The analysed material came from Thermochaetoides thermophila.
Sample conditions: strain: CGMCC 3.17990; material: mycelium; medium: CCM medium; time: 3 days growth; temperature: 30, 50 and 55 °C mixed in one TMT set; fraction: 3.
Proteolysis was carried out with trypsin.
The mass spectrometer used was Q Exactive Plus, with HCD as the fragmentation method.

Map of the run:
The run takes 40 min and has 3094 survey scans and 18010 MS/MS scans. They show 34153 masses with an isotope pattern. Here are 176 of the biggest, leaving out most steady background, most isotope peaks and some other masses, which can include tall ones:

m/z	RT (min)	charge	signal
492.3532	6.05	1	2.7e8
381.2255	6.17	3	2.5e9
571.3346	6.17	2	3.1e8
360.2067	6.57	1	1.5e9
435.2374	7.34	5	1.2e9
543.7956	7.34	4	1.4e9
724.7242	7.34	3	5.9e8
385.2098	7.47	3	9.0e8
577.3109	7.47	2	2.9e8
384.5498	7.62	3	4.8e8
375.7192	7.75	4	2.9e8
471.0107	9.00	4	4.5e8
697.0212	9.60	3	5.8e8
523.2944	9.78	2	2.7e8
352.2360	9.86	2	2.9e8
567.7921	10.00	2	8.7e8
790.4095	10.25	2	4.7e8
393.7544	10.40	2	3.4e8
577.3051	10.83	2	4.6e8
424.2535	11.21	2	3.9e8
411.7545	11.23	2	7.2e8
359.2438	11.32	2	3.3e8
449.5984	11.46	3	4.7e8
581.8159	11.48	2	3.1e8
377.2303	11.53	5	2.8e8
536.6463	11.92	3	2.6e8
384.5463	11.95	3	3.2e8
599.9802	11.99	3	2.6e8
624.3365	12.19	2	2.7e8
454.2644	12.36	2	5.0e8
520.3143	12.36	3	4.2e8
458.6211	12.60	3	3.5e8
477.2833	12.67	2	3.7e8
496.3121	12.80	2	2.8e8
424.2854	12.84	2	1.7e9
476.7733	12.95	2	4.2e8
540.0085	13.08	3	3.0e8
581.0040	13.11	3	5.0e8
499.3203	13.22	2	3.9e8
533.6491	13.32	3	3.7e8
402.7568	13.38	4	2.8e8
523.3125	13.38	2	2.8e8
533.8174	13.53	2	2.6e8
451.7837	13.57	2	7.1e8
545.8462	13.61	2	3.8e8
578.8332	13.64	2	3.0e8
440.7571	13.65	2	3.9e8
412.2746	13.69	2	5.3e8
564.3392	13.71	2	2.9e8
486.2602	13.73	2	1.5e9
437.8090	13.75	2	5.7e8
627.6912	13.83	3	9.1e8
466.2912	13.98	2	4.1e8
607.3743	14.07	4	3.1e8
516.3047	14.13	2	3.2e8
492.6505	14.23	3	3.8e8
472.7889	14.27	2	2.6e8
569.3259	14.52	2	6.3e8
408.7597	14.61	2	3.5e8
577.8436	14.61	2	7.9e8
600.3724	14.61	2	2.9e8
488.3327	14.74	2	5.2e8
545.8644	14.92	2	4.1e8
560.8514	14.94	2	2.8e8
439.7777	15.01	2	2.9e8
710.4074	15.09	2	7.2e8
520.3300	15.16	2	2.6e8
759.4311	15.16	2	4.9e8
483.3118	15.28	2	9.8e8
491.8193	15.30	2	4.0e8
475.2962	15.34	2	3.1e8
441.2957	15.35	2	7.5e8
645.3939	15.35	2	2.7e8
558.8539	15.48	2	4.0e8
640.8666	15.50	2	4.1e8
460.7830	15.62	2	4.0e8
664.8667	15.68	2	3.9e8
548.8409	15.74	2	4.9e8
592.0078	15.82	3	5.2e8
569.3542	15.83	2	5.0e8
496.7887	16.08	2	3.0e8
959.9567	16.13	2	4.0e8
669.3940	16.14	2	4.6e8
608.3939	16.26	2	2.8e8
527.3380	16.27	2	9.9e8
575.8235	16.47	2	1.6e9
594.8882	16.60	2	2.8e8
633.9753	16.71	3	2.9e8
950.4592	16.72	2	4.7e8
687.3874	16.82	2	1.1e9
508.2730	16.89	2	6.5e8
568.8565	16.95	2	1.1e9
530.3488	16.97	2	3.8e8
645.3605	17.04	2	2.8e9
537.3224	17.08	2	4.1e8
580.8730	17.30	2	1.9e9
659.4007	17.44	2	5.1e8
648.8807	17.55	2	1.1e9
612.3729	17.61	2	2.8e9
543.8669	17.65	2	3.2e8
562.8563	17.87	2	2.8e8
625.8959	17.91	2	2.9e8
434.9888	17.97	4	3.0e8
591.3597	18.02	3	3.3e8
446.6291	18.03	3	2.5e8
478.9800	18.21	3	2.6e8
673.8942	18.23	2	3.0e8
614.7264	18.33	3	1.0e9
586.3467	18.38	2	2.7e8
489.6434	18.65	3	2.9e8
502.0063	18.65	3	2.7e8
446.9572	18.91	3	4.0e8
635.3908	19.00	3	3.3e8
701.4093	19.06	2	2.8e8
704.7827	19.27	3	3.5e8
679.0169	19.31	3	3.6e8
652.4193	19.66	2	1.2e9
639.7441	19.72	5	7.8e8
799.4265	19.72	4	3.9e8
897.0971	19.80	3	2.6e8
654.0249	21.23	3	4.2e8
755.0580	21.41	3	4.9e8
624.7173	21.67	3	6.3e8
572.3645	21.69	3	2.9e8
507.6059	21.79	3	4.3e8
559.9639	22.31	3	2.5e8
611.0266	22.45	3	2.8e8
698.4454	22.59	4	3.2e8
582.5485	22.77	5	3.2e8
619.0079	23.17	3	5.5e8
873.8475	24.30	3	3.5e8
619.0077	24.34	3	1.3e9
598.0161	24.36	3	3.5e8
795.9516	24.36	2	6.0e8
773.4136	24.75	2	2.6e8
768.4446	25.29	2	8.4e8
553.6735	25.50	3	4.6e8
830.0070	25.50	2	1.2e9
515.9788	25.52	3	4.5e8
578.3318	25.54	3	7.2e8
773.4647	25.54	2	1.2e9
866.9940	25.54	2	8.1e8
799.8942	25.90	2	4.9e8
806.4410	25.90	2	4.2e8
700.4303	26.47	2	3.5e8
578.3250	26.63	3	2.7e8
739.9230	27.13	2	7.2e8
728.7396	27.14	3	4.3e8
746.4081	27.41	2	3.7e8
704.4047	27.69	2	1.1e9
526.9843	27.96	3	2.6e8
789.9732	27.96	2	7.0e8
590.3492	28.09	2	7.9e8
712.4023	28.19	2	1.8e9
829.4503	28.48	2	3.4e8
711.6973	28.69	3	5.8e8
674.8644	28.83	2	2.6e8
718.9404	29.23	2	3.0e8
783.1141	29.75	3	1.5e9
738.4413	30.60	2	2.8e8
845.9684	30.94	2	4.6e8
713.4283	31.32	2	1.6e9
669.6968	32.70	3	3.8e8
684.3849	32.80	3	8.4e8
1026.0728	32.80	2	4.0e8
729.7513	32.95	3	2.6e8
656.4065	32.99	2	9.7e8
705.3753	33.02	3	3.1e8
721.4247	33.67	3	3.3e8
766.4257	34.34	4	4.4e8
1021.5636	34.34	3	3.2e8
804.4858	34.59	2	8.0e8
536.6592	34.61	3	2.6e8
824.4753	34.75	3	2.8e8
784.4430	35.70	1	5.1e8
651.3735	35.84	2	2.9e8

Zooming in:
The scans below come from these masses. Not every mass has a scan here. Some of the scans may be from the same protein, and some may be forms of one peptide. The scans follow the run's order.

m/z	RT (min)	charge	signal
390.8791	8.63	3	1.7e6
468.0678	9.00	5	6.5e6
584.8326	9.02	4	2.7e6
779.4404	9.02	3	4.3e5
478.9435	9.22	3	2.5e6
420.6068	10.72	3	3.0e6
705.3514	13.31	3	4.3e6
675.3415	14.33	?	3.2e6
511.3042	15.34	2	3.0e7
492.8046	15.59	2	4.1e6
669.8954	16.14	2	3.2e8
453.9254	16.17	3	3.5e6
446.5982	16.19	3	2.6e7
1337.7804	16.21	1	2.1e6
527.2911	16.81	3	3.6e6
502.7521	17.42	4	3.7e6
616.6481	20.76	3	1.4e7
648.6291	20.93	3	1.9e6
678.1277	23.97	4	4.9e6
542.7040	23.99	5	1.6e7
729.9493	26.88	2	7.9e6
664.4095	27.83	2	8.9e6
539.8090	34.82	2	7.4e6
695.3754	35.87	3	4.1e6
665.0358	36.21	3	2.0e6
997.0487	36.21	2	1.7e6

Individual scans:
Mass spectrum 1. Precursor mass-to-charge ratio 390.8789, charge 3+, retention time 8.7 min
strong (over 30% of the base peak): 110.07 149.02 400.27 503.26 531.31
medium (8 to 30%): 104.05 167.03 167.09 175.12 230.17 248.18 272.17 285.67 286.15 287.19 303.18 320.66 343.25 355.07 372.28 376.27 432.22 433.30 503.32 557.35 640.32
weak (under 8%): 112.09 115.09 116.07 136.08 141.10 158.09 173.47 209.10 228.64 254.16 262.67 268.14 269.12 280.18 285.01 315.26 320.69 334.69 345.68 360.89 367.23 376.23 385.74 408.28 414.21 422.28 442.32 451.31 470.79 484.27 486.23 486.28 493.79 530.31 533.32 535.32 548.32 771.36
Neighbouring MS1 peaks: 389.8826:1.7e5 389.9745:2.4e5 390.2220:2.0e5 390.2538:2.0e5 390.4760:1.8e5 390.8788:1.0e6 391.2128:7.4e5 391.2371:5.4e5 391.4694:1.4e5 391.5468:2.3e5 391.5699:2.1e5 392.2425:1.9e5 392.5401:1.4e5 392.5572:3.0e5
Candidates: {"(tmt)-GLMHAEQR": 0.99}
Source protein: DUF803 domain membrane protein (CTHT_0026350, G0S6I6, Chaetomium thermophilum)
Ions assigned: imm(H) (110.07), b2 (400.27), b3 (531.31), y4 (503.26), a2 (372.28), cleaved tag (230.17), y2 (303.18), y1 (175.12), a3 (503.32), b1 (287.19), y5 (640.32), y3 (432.22), y2-NH3 (286.15), imm(M) (104.05), y5++ (320.66), y1-NH3 (158.09), b4++ (334.69), y3-H2O (414.21), imm(R-NH3) (112.09), HA internal (209.10), y4-NH3 (486.23), y6 (771.36)

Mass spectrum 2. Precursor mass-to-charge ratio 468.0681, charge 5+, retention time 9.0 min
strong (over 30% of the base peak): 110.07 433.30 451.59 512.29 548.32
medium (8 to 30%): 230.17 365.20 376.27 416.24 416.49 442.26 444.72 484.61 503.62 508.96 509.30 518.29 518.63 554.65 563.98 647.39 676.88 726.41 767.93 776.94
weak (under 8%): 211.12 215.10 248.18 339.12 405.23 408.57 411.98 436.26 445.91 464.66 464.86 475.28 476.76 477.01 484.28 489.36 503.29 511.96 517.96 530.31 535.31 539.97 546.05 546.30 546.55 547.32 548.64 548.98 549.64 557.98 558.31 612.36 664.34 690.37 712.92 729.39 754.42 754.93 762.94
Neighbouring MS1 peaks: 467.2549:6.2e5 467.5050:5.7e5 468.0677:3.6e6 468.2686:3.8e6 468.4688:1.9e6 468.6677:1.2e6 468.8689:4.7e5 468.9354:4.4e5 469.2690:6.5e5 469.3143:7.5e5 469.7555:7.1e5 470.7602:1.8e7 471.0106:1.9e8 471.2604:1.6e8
Candidates: {"(tmt)-RPMDK(tmt)HEVTHVDGK(tmt)": 0.99}
Source protein: Isoleucine--tRNA ligase, cytoplasmic (CTHT_0007350, G0RYN8, Chaetomium thermophilum)
Ions assigned: y3 (548.32), imm(H) (110.07), y2 (433.30), b7+++ (451.59), b9+++ isotope (518.63), b9+++ (518.29), b8+++ (484.61), y4 (647.39), b10+++ (563.98), b9-H2O++ (767.93), cleaved tag (230.17), y1 (376.27), b7++ (676.88), b4++ (365.20), b8++ (726.41), b9++ (776.94), b6+++ (408.57), b4 (729.39), y3-H2O (530.31), y7-NH3++ (484.28), precursor-NH3^5 (464.66), b6++ (612.36), b5-NH3++ (535.31), VD internal (215.10), precursor-NH3^5 isotope (464.86)

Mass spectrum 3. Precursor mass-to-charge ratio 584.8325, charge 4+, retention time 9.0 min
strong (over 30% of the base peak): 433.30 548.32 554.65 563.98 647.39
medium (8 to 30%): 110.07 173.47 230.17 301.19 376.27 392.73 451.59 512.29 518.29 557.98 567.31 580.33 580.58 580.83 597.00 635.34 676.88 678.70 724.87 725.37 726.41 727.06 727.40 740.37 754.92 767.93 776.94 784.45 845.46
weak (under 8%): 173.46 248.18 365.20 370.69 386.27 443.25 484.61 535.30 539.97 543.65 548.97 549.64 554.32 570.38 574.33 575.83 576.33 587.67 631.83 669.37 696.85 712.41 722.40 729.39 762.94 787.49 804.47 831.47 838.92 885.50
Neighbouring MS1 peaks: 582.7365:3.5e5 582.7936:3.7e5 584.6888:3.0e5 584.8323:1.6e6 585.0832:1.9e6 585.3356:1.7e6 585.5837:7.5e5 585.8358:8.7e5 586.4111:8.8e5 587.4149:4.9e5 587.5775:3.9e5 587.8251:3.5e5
Same neutral mass as scan 2, at another charge and at about the same time. Shared peaks include scan 2's b8+++, b9++, b9+++, b10+++, y1, y2, y3 and y4.
Candidates: {"(tmt)-RPMDK(tmt)HEVTHVDGK(tmt)": 0.99}
Source protein: Isoleucine--tRNA ligase, cytoplasmic (CTHT_0007350, G0RYN8, Chaetomium thermophilum)
Ions assigned: y3 (548.32), b10+++ (563.98), y4 (647.39), y2 (433.30), b9-H2O++ (767.93), b9++ (776.94), precursor-NH3++++ isotope (580.83), precursor-NH3++++ (580.58), imm(H) (110.07), b7++ (676.88), b12+++ (635.34), b11+++ (597.00), b8++ (726.41), y5++ (392.73), cleaved tag (230.17), precursor-H2O++++ (580.33), b7+++ (451.59), b10++ (845.46), y5 (784.45), y1 (376.27), b9+++ (518.29), y6++ (443.25), b4++ (365.20), y10++ (804.47), b8+++ (484.61), b4 (729.39), y6 (885.50), b1 (386.27)

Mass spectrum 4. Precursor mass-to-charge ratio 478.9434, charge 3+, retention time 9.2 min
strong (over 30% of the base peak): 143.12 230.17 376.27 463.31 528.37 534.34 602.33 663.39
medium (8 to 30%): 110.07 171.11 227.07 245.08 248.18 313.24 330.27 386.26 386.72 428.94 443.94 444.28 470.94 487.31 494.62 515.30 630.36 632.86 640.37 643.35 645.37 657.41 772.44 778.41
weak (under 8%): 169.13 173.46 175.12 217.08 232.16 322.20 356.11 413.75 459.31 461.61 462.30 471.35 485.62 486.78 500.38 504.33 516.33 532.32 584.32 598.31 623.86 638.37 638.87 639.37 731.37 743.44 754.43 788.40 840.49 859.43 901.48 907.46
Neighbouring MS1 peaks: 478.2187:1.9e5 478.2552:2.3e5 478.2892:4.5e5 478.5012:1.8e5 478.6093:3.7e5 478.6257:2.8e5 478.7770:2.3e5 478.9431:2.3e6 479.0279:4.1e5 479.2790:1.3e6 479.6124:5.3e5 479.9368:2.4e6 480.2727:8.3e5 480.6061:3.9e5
Candidates: {"GLK(tmt)EDEASK(tmt)": 0.99}
Source protein: Isoleucine--tRNA ligase, cytoplasmic (CTHT_0007350, G0RYN8, Chaetomium thermophilum)
Ions assigned: y2 (463.31), y3 (534.34), cleaved tag (230.17), y1 (376.27), b3 (528.37), a2 (143.12), y4 (663.39), K(tmt)ED internal (602.33), y7++ (632.86), y5 (778.41), b5 (772.44), K(tmt)E internal (487.31), b4 (657.41), ED internal (245.08), y4-H2O (645.37), b2 (171.11), b5++ (386.72), ED-H2O internal (227.07), ED-CO internal (217.08), y6 (907.46), K(tmt)E-CO internal (459.31), K(tmt)EDE internal (731.37), b5-H2O (754.43), y7-H2O++ (623.86), a3 (500.38), b6 (901.48), LK(tmt) internal (471.35), K(tmt)ED-H2O internal (584.32), y2++ (232.16), y3-H2O (516.33)

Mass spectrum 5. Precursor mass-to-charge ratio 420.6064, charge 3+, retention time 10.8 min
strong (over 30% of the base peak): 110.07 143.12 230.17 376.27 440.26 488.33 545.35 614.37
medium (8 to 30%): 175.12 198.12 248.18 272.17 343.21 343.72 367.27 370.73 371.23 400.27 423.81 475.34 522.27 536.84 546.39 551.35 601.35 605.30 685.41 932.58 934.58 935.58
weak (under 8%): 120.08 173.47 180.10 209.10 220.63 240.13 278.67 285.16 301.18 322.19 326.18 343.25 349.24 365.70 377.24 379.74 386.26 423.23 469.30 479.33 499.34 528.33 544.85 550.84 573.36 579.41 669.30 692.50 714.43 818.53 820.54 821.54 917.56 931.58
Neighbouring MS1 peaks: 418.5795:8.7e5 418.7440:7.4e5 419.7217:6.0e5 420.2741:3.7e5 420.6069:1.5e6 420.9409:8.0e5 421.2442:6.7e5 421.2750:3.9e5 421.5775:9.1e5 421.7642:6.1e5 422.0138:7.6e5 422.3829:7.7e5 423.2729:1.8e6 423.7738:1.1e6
Candidates: {"(tmt)-LEELAVK(tmt)": 0.50}
Source protein: F-box domain-containing protein (CTHT_0030230, G0S3Q3, Chaetomium thermophilum), if the peptide is right
Ions assigned: y1 (376.27), y2 (475.34), b3 (601.35), y3 (546.39), b4 (714.43), b1 (343.25), y6 (917.56), a3 (573.36)

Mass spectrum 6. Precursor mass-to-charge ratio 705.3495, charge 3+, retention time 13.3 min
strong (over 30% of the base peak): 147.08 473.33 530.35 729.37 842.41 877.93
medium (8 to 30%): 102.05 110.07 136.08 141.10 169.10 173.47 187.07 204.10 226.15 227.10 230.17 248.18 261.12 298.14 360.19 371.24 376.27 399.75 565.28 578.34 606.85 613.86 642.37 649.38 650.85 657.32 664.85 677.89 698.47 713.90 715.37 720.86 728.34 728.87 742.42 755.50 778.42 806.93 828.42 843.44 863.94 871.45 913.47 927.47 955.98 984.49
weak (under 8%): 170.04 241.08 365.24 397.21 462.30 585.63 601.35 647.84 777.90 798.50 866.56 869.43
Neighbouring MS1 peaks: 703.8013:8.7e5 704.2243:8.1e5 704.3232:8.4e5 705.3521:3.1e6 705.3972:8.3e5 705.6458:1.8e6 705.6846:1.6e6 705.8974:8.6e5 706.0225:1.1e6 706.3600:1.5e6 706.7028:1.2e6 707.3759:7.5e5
Candidates: {"(tmt)-YGYDENK(tmt)EPEAVGGQ": 0.99}
Source protein: Putative fatty acid binding protein (CTHT_0038410, G0S8K5, Chaetomium thermophilum)
Ions assigned: b8++ (729.37), b11++ (877.93), b10++ (842.41), y1 (147.08), cleaved tag (230.17), b12++ (927.47), b7++ (664.85), b4 (728.34), PEA internal (298.14), y2 (204.10), EP internal (227.10), y3 (261.12), b14++ (984.49), b13++ (955.98), y2-NH3 (187.07), imm(Y) (136.08), y4 (360.19), b8-NH3++ (720.86), y7 (657.32), imm(E) (102.05), a1 (365.24), b11-NH3++ (869.43), ENK(tmt) internal (601.35), PEAV internal (397.21), b9++ (777.90)

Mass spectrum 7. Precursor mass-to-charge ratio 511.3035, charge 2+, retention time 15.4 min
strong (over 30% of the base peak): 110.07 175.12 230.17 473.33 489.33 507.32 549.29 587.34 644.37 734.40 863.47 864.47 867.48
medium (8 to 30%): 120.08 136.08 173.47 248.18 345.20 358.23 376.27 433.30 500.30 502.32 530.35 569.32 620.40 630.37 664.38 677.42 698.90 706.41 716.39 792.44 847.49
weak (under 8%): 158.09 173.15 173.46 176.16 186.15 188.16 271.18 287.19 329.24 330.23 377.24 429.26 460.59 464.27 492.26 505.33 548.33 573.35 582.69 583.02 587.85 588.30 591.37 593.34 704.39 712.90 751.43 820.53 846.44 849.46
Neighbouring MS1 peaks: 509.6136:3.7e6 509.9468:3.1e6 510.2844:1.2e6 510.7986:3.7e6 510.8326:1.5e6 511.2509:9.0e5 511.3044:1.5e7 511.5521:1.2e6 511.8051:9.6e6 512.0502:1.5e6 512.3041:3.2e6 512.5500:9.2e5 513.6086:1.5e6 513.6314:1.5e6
Candidates: {"(tmt)-QAASFIR": 0.99}
Source protein: NmrA-like domain-containing protein (CTHT_0062230, G0SE31, Chaetomium thermophilum)
Ions assigned: cleaved tag (230.17), b5 (734.40), b4 (587.34), y1 (175.12), y6 (664.38), imm(F) (120.08), b1 (358.23), a5 (706.41), b5-H2O (716.39), b6 (847.49), b4-H2O (569.32), b3 (500.30), y2-NH3 (271.18), y5 (593.34), b2 (429.26), a1 (330.23), y1-NH3 (158.09)

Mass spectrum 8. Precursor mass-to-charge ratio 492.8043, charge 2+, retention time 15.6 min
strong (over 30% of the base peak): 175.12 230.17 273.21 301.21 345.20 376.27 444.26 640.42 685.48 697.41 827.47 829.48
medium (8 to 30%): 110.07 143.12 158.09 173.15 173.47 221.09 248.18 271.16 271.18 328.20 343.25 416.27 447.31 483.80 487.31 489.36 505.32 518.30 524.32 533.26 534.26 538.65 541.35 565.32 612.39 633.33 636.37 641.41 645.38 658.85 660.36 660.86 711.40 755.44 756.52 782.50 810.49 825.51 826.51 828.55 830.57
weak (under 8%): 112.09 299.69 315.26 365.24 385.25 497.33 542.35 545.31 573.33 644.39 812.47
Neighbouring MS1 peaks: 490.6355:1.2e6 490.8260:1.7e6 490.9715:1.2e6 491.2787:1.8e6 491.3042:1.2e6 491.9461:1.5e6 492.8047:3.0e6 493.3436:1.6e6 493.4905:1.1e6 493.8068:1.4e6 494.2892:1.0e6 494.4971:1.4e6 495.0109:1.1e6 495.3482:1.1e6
Candidates: no confident match

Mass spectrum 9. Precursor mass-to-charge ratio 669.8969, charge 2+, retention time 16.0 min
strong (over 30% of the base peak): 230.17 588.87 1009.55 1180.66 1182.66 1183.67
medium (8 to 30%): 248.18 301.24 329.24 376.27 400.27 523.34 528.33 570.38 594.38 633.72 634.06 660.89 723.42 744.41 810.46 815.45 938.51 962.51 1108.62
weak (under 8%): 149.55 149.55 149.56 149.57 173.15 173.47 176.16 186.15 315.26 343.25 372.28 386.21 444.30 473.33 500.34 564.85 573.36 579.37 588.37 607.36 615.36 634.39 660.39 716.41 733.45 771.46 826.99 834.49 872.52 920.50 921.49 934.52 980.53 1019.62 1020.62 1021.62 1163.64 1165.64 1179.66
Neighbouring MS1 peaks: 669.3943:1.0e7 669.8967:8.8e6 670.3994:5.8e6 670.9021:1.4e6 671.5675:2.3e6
Candidates: {"(tmt)-VAQSEAFK(tmt) as its M+1 isotope": 0.99}
Source protein: Putative fatty acid binding protein (CTHT_0038410, G0S8K5, Chaetomium thermophilum)
Ions assigned: cleaved tag (230.17), y7 (1009.55), b1 (329.24), y1 (376.27), a1 (301.24), b2 (400.27), y5 (810.46), y3 (594.38), b5 (744.41), b3 (528.33), b6 (815.45), y2 (523.34), y6 (938.51), precursor-NH3++ (660.89), b7 (962.51), y4 (723.42), b4 (615.36), precursor-H2O++ (660.39), a5 (716.41), y6-NH3 (921.49), a3 (500.34), a2 (372.28), y6-H2O (920.50), a7 (934.52)

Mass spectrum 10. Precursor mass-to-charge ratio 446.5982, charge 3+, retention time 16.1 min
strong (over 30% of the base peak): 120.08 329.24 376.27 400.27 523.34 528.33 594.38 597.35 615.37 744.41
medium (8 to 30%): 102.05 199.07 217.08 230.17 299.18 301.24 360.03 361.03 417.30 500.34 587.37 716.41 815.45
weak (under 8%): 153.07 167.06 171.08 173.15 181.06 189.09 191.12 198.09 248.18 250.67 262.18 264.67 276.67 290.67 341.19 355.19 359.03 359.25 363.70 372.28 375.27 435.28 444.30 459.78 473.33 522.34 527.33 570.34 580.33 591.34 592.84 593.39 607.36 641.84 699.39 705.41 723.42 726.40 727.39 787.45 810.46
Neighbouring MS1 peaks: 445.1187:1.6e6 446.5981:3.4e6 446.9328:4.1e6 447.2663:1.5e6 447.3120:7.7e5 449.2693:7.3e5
Candidates: {"(tmt)-VAQSEAFK(tmt)": 0.99}
Source protein: Putative fatty acid binding protein (CTHT_0038410, G0S8K5, Chaetomium thermophilum)
Ions assigned: y1 (376.27), y2 (523.34), y3 (594.38), b3 (528.33), b2 (400.27), imm(F) (120.08), b4-H2O (597.35), b4 (615.37), b5 (744.41), b1 (329.24), cleaved tag (230.17), imm(E) (102.05), a5 (716.41), SE-H2O internal (199.07), a3 (500.34), a1 (301.24), b6 (815.45), a4 (587.37), SE internal (217.08), y2++ (262.18), y4-H2O (705.41), y4 (723.42), b5-NH3 (727.39), b5-H2O (726.40), a2 (372.28), SE-CO internal (189.09), y5 (810.46), a6 (787.45), y1-NH3 (359.25)

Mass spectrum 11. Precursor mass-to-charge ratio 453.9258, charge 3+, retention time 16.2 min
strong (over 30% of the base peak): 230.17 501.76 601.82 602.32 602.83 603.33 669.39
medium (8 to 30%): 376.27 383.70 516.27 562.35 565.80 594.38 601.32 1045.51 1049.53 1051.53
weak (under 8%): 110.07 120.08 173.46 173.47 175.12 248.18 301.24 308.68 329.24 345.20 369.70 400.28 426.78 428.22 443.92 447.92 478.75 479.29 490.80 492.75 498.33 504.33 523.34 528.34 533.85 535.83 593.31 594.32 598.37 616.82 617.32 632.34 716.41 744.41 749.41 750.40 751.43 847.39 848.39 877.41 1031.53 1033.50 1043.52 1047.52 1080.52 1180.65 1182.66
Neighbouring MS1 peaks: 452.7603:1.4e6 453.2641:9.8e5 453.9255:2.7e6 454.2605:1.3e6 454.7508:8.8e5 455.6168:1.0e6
Candidates: {"(tmt)-VAQSEAFK(tmt) with a sodium ion in place of a proton (+21.982 Da) (unlocalised)": 0.40}
Source protein: Putative fatty acid binding protein (CTHT_0038410, G0S8K5, Chaetomium thermophilum), if the peptide is right
Ions assigned: cleaved tag (230.17), y1 (376.27), y3 (594.38), y7++ (516.27), b1 (329.24), precursor-H2O+++ (447.92), imm(F) (120.08), a1 (301.24), b3 (528.34), y2 (523.34), y7 (1031.53), b2 (400.28)

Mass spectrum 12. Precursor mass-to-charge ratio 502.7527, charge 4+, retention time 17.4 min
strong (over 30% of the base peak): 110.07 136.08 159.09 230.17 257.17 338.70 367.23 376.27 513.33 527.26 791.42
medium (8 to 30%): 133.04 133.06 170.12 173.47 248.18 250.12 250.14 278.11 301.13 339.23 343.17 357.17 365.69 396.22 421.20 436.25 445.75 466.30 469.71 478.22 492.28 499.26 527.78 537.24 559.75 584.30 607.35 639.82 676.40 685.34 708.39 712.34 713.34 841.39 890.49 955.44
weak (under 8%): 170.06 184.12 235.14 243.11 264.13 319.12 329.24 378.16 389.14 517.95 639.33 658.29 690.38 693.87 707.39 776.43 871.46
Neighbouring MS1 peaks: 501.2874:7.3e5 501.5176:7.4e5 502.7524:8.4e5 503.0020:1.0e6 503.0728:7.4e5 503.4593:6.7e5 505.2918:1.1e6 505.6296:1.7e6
Candidates: {"(tmt)-HC(cam)WQNYVDYHK(tmt)": 0.99}
Source protein: Cytochrome c oxidase subunit (CTHT_0002630, G0RZE0, Chaetomium thermophilum)
Ions assigned: y1 (376.27), imm(W) (159.09), imm(Y) (136.08), y2++ (257.17), b2 (527.26), y2 (513.33), b1 (367.23), cleaved tag (230.17), y3++ (338.70), y4 (791.42), imm(H) (110.07), y3 (676.40), y8-NH3++ (639.82), b5++ (478.22), b3 (713.34), imm(C(cam)) (133.04), y7++ (584.30), b4++ (421.20), y5++ (445.75), NY-CO internal (250.12), y4++ (396.22), y5 (890.49), a1 (339.23), b3++ (357.17), NY internal (278.11), YH internal (301.13), b6++ (559.75), a2 (499.26), b5-NH3++ (469.71), a3 (685.34), b4 (841.39), b5 (955.44), b2++ (264.13), b8-NH3++ (658.29), b1++ (184.12), YVD internal (378.16), y8-H2O++ (639.33), QN internal (243.11)

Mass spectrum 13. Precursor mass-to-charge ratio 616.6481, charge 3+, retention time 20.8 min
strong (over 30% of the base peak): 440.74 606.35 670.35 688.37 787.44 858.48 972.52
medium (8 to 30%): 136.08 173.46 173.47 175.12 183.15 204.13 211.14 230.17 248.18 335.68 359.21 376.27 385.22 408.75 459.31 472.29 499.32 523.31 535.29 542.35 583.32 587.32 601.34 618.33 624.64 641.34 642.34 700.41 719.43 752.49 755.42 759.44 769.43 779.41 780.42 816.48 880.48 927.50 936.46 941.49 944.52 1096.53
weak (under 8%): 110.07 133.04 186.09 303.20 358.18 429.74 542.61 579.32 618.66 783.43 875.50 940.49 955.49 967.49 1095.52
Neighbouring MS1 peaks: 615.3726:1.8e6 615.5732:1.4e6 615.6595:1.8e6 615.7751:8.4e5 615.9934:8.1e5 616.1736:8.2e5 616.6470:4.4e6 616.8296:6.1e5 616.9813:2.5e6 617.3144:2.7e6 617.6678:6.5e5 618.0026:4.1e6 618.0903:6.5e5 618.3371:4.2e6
Candidates: {"(tmt)-ELSGYEGEITDLHR": 0.90}
Source protein: Isoleucine--tRNA ligase, cytoplasmic (CTHT_0007350, G0RYN8, Chaetomium thermophilum)
Ions assigned: imm(Y) (136.08), cleaved tag (230.17), y5 (641.34), b2 (472.29), b1 (359.21), b5 (779.41), y1 (175.12), imm(H) (110.07), y8 (940.49)

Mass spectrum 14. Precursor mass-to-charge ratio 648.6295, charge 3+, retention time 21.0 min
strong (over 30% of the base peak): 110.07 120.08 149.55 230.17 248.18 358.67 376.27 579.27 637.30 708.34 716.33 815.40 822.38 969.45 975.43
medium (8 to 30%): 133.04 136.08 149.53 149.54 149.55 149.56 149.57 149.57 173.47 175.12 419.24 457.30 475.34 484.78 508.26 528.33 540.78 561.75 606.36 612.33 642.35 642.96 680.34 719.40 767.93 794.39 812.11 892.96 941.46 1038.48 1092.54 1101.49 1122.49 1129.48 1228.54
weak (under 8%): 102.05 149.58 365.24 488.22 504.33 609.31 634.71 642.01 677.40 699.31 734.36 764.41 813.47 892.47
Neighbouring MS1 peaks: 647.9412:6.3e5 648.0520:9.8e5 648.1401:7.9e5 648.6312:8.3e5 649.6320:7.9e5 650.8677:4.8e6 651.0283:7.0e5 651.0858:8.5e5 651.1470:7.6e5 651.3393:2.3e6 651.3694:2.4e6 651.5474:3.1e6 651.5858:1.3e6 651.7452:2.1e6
Candidates: {"(tmt)-YDEANFC(cam)VHC(cam)MIR": 0.99}
Source protein: Palmitoyltransferase (CTHT_0022030, G0S400, Chaetomium thermophilum)
Ions assigned: b5 (822.38), y5 (716.33), imm(F) (120.08), y4 (579.27), y6 (815.40), b4 (708.34), y7 (975.43), cleaved tag (230.17), b3 (637.30), imm(H) (110.07), y5++ (358.67), b6 (969.45), y1 (175.12), imm(C(cam)) (133.04), b2 (508.26), b7 (1129.48), imm(Y) (136.08), y8 (1122.49), y3 (419.24), precursor-NH3+++ (642.96), a5 (794.39), b8 (1228.54), y8++ (561.75), a6 (941.46), a4 (680.34), a7 (1101.49), y7++ (488.22), a3 (609.31), a1 (365.24), imm(E) (102.05), y5-NH3 (699.31)

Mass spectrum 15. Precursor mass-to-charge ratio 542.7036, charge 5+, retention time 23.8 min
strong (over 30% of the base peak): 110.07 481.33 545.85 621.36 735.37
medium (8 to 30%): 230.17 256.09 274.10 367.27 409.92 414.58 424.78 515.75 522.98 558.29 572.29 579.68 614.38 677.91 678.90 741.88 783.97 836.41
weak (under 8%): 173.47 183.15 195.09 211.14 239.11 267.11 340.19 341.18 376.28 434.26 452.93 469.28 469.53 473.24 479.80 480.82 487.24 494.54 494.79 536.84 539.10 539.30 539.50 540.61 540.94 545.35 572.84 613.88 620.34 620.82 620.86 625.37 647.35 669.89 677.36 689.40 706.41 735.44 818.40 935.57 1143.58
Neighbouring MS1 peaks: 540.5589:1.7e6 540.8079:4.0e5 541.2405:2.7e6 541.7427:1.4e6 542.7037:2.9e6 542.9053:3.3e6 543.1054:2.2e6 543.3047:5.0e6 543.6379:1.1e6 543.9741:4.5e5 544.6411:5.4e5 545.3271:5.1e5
Candidates: {"(tmt)-FGWDTHGLPIEHEIDK(tmt)K(tmt)": 0.99}
Source protein: Isoleucine--tRNA ligase, cytoplasmic (CTHT_0007350, G0RYN8, Chaetomium thermophilum)
Ions assigned: y5++ (545.85), b4 (735.37), imm(H) (110.07), y4++ (481.33), y6++ (614.38), b8++ (572.29), b7++ (515.75), y9+++ (522.98), b5 (836.41), y6+++ (409.92), b11++ (741.88), y9++ (783.97), y7++ (678.90), y3++ (424.78), y2++ (367.27), y11+++ (579.68), cleaved tag (230.17), TH internal (239.11), b10++ (677.36), LP-CO internal (183.15), PIE internal (340.19), y1 (376.28), y7-H2O++ (669.89), precursor-NH3^5 isotope (539.50), b6++ (487.24), precursor-NH3^5 (539.30), y12+++ (625.37), LP internal (211.14), b3 (620.34), b8 (1143.58), EH internal (267.11), b5-H2O (818.40), y5-H2O++ (536.84), b2 (434.26), y8++ (735.44), HG internal (195.09), b12+++ isotope (540.94), b9++ (620.82), precursor-H2O^5 (539.10), b12+++ (540.61), y7+++ (452.93)

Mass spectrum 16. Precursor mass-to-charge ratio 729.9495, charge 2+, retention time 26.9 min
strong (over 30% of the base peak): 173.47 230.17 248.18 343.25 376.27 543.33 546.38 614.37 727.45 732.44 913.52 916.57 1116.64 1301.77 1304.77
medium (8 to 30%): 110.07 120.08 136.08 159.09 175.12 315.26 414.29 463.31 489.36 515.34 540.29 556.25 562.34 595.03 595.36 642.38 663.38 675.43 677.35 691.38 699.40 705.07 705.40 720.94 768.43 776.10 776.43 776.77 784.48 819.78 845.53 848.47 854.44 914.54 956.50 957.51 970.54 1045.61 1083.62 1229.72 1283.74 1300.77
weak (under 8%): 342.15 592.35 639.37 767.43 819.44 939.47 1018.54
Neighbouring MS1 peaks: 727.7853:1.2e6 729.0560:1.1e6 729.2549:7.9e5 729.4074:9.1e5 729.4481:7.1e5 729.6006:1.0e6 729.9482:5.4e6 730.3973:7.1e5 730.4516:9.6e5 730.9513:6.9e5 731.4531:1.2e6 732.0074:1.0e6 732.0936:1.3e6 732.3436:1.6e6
Candidates: {"(tmt)-LAEALGEGLK(tmt)": 0.99}
Source protein: Putative phosphoinositide binding protein (CTHT_0022160, G0S411, Chaetomium thermophilum)
Ions assigned: cleaved tag (230.17), y1 (376.27), y5 (732.44), y9 (1116.64), b3 (543.33), b4 (614.37), y3 (546.38), b1 (343.25), y7 (916.57), b5 (727.45), b7 (913.52), y6 (845.53), a1 (315.26), y8 (1045.61), precursor-H2O++ (720.94), b2 (414.29), b8 (970.54), b9 (1083.62), y4 (675.43), b6 (784.48), a3 (515.34), y2 (489.36)

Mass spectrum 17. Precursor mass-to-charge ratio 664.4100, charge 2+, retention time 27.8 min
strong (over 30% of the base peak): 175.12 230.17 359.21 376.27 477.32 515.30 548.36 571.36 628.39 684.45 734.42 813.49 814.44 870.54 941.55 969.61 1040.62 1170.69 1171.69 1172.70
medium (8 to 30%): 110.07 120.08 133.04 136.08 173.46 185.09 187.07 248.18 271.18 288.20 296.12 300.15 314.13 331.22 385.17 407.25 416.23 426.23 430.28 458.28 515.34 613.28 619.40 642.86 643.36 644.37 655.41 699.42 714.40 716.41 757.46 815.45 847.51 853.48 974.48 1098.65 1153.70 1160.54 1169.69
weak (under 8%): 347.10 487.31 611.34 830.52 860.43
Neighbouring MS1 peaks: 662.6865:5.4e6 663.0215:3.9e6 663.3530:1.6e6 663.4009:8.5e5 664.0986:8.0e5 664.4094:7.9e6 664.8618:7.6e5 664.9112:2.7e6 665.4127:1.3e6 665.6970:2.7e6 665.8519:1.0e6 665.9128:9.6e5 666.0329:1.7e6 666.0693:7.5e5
Candidates: {"(tmt)-EVLLEQVIR": 0.99}
Source protein: Zinc finger domain-containing protein (CTHT_0054720, G0SBT5, Chaetomium thermophilum)
Ions assigned: b5 (813.49), y1 (175.12), b6 (941.55), cleaved tag (230.17), b3 (571.36), b1 (359.21), b4 (684.45), y8 (969.61), b7 (1040.62), y7 (870.54), b2 (458.28), y6 (757.46), y2-NH3 (271.18), y5 (644.37), b8 (1153.70), a1 (331.22), y2 (288.20), a2 (430.28), precursor-H2O++ (655.41)

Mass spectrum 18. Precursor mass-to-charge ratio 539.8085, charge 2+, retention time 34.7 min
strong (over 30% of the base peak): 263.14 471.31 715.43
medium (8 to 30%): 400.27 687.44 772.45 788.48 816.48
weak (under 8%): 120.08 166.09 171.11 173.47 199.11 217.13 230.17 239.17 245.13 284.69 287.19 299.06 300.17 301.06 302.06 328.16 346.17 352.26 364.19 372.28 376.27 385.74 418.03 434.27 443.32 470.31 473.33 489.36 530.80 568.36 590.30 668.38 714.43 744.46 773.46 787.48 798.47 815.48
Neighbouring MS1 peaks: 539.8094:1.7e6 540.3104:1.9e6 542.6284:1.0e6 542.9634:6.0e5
Candidates: {"(tmt)-GLAPFTPF": 0.99}
Source protein: Isoleucine--tRNA ligase, cytoplasmic (CTHT_0007350, G0RYN8, Chaetomium thermophilum)
Ions assigned: y2 (263.14), b3 (471.31), b5 (715.43), b6 (816.48), a6 (788.48), a5 (687.44), b2 (400.27), a3 (443.32), b6-H2O (798.47), a2 (372.28), b4 (568.36), y3 (364.19), b1 (287.19), cleaved tag (230.17), precursor-H2O++ (530.80), y3-H2O (346.17), TP internal (199.11), TP-CO internal (171.11), y2-H2O (245.13), y1 (166.09), imm(F) (120.08), y5-H2O (590.30)

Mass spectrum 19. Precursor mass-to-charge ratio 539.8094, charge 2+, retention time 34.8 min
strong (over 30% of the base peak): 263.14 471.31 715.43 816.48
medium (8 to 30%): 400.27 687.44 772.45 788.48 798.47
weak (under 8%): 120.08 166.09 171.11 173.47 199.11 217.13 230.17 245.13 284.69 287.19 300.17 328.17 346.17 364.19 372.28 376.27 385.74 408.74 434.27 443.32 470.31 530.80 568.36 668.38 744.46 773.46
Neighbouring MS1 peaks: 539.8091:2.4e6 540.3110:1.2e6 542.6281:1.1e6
Same precursor as scan 18 and at about the same time. Shared peaks include scan 18's b2, b3, b4, b5, b6, y1, y2 and y3.
Candidates: {"(tmt)-GLAPFTPF": 0.99}
Source protein: Isoleucine--tRNA ligase, cytoplasmic (CTHT_0007350, G0RYN8, Chaetomium thermophilum)
Ions assigned: y2 (263.14), b3 (471.31), b5 (715.43), b6 (816.48), a6 (788.48), b2 (400.27), a5 (687.44), b6-H2O (798.47), a3 (443.32), b4 (568.36), a2 (372.28), b1 (287.19), y3 (364.19), cleaved tag (230.17), precursor-H2O++ (530.80), y3-H2O (346.17), y1 (166.09), TP internal (199.11), y2-H2O (245.13), imm(F) (120.08), TP-CO internal (171.11)

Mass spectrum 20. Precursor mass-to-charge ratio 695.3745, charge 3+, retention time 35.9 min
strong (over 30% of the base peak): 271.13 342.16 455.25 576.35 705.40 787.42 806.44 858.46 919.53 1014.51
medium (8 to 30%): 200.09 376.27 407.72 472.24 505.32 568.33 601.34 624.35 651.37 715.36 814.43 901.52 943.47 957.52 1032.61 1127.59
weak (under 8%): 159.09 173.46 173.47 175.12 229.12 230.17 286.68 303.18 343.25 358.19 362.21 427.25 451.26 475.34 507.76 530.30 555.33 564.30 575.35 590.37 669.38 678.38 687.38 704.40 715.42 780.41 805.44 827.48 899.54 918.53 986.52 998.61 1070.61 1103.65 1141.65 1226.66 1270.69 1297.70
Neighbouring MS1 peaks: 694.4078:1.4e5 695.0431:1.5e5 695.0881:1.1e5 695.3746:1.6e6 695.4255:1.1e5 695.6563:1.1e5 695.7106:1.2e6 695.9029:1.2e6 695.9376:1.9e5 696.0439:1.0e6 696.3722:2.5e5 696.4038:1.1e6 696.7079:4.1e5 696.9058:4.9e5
Candidates: {"(tmt)-LPDC(cam)VEAIVAWANLQR": 0.99}
Source protein: Pre-mRNA-processing factor 39 (CTHT_0054140, G0SBM8, Chaetomium thermophilum)
Ions assigned: y7 (858.46), b7 (1014.51), y6 (787.42), y8 (957.52), b4 (715.36), y5 (601.34), b6 (943.47), b5 (814.43), b8 (1127.59), y4 (530.30), y9 (1070.61), b3 (555.33), b1 (343.25), imm(W) (159.09), cleaved tag (230.17), b10 (1297.70), y1 (175.12), y10 (1141.65), a7 (986.52), y11 (1270.69), b9 (1226.66), y2 (303.18)

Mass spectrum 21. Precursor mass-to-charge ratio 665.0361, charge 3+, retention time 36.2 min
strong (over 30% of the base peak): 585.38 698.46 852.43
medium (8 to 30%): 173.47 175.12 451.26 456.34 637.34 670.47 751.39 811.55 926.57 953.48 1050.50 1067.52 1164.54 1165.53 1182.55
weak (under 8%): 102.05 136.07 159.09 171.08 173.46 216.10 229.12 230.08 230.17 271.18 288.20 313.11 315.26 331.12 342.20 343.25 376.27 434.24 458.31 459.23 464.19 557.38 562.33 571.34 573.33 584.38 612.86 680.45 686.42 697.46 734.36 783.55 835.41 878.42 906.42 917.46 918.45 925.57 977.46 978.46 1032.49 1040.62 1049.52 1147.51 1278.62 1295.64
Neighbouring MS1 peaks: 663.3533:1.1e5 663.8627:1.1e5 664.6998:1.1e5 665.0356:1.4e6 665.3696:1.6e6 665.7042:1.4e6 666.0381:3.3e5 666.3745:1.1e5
Candidates: {"(tmt)-LLELIDNTTNWYIR": 0.99}
Source protein: Isoleucine--tRNA ligase, cytoplasmic (CTHT_0007350, G0RYN8, Chaetomium thermophilum)
Ions assigned: b4 (698.46), b3 (585.38), y6 (852.43), b6 (926.57), y5 (751.39), y9 (1182.55), y9-NH3 (1165.53), b5 (811.55), y8 (1067.52), y4 (637.34), y1 (175.12), y7 (953.48), y3 (451.26), b2 (456.34), y8-NH3 (1050.50), y9-H2O (1164.54), a4 (670.47), b7 (1040.62), y2 (288.20), b1 (343.25), imm(W) (159.09), y8-H2O (1049.52), ID internal (229.12), a3 (557.38), cleaved tag (230.17), NT internal (216.10), DN internal (230.08), y6-NH3 (835.41), y3-NH3 (434.24), y5-NH3 (734.36), b4-H2O (680.45), y10-NH3 (1278.62), imm(E) (102.05), y2-NH3 (271.18), NWY internal (464.19), DNT-H2O internal (313.11), a5 (783.55), DNT internal (331.12), imm(Y) (136.07), a1 (315.26), y10 (1295.64), LID internal (342.20)

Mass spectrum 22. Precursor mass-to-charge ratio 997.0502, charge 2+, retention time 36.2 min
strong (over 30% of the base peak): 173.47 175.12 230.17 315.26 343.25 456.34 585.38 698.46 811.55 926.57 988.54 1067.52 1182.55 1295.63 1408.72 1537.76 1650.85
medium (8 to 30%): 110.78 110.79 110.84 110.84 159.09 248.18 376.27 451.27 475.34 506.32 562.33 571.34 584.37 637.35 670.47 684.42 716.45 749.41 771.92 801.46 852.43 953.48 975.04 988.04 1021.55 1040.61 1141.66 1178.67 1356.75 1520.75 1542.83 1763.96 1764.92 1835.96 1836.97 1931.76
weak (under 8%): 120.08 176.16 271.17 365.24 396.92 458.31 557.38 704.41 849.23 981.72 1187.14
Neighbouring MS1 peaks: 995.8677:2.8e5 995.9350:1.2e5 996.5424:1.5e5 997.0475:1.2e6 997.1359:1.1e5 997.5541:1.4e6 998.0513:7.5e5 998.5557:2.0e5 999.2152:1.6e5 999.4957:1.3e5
The same neutral mass as scan 21, at another charge and at about the same time. Recurring here: that scan's y1, y3, y4, y6, y7, y8, y9 and y10.
Candidates: {"(tmt)-LLELIDNTTNWYIR": 0.99}
Source protein: Isoleucine--tRNA ligase, cytoplasmic (CTHT_0007350, G0RYN8, Chaetomium thermophilum)
Ions assigned: y8 (1067.52), cleaved tag (230.17), b1 (343.25), b3 (585.38), y9 (1182.55), b4 (698.46), precursor-NH3++ (988.54), b6 (926.57), y11 (1408.72), y12 (1537.76), y10 (1295.63), y1 (175.12), a1 (315.26), b2 (456.34), y13 (1650.85), b5 (811.55), b10 (1356.75), y7 (953.48), precursor-H2O++ (988.04), a4 (670.47), b7 (1040.61), y3 (451.27), imm(W) (159.09), b11 (1542.83), y4 (637.35), b8 (1141.66), y6 (852.43), y2-NH3 (271.17), a3 (557.38)

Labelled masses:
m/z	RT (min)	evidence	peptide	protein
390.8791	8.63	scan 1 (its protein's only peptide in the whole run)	(tmt)-GLMHAEQR	DUF803 domain membrane protein (G0S6I6) (rests on one peptide)
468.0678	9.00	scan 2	(tmt)-RPMDK(tmt)HEVTHVDGK(tmt)	Isoleucine--tRNA ligase, cytoplasmic (G0RYN8)
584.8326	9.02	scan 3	(tmt)-RPMDK(tmt)HEVTHVDGK(tmt)	Isoleucine--tRNA ligase, cytoplasmic (G0RYN8)
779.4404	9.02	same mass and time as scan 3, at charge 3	(tmt)-RPMDK(tmt)HEVTHVDGK(tmt)	Isoleucine--tRNA ligase, cytoplasmic (G0RYN8)
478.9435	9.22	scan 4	GLK(tmt)EDEASK(tmt)	Isoleucine--tRNA ligase, cytoplasmic (G0RYN8)
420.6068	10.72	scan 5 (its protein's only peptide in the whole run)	(tmt)-LEELAVK(tmt) (uncertain)	F-box domain-containing protein (G0S3Q3), if the peptide is right (rests on one peptide)
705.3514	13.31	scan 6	(tmt)-YGYDENK(tmt)EPEAVGGQ	Putative fatty acid binding protein (G0S8K5)
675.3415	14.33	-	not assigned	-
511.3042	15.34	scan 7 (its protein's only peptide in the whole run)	(tmt)-QAASFIR	NmrA-like domain-containing protein (G0SE31) (rests on one peptide)
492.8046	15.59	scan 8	not assigned	-
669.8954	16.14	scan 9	(tmt)-VAQSEAFK(tmt) as its M+1 isotope	Putative fatty acid binding protein (G0S8K5)
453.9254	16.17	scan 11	(tmt)-VAQSEAFK(tmt) plus a sodium ion in place of a proton (+21.982 Da), site not determined (only a guess)	Putative fatty acid binding protein (G0S8K5), if the peptide is right
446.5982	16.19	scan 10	(tmt)-VAQSEAFK(tmt)	Putative fatty acid binding protein (G0S8K5)
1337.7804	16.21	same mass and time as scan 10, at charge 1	(tmt)-VAQSEAFK(tmt)	Putative fatty acid binding protein (G0S8K5)
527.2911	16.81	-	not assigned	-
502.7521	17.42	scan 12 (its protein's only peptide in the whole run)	(tmt)-HC(cam)WQNYVDYHK(tmt)	Cytochrome c oxidase subunit (G0RZE0) (rests on one peptide)
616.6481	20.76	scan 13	(tmt)-ELSGYEGEITDLHR	Isoleucine--tRNA ligase, cytoplasmic (G0RYN8)
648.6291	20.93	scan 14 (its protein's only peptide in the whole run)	(tmt)-YDEANFC(cam)VHC(cam)MIR	Palmitoyltransferase (G0S400) (rests on one peptide)
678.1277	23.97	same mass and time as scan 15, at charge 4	(tmt)-FGWDTHGLPIEHEIDK(tmt)K(tmt)	Isoleucine--tRNA ligase, cytoplasmic (G0RYN8)
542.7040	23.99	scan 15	(tmt)-FGWDTHGLPIEHEIDK(tmt)K(tmt)	Isoleucine--tRNA ligase, cytoplasmic (G0RYN8)
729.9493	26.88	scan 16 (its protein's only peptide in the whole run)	(tmt)-LAEALGEGLK(tmt)	Putative phosphoinositide binding protein (G0S411) (rests on one peptide)
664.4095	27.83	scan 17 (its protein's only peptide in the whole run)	(tmt)-EVLLEQVIR	Zinc finger domain-containing protein (G0SBT5) (rests on one peptide)
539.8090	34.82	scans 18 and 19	(tmt)-GLAPFTPF	Isoleucine--tRNA ligase, cytoplasmic (G0RYN8)
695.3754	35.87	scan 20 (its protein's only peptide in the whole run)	(tmt)-LPDC(cam)VEAIVAWANLQR	Pre-mRNA-processing factor 39 (G0SBM8) (rests on one peptide)
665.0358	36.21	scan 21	(tmt)-LLELIDNTTNWYIR	Isoleucine--tRNA ligase, cytoplasmic (G0RYN8)
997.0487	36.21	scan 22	(tmt)-LLELIDNTTNWYIR	Isoleucine--tRNA ligase, cytoplasmic (G0RYN8)

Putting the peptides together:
- Scans 2, 3, 4, 13, 15, 18, 19, 21 and 22: 6 peptides of Isoleucine--tRNA ligase, cytoplasmic (CTHT_0007350, G0RYN8, Chaetomium thermophilum). These scans cover residues 77-93, 485-498, 721-734, 766-773, 947-955 and 1037-1050 of its 2313 residues.
- Scans 6, 9 and 10: 2 peptides of Putative fatty acid binding protein (CTHT_0038410, G0S8K5, Chaetomium thermophilum). These scans cover residues 2-9 and 90-104 of its 104 residues. Scan 11 may belong here too.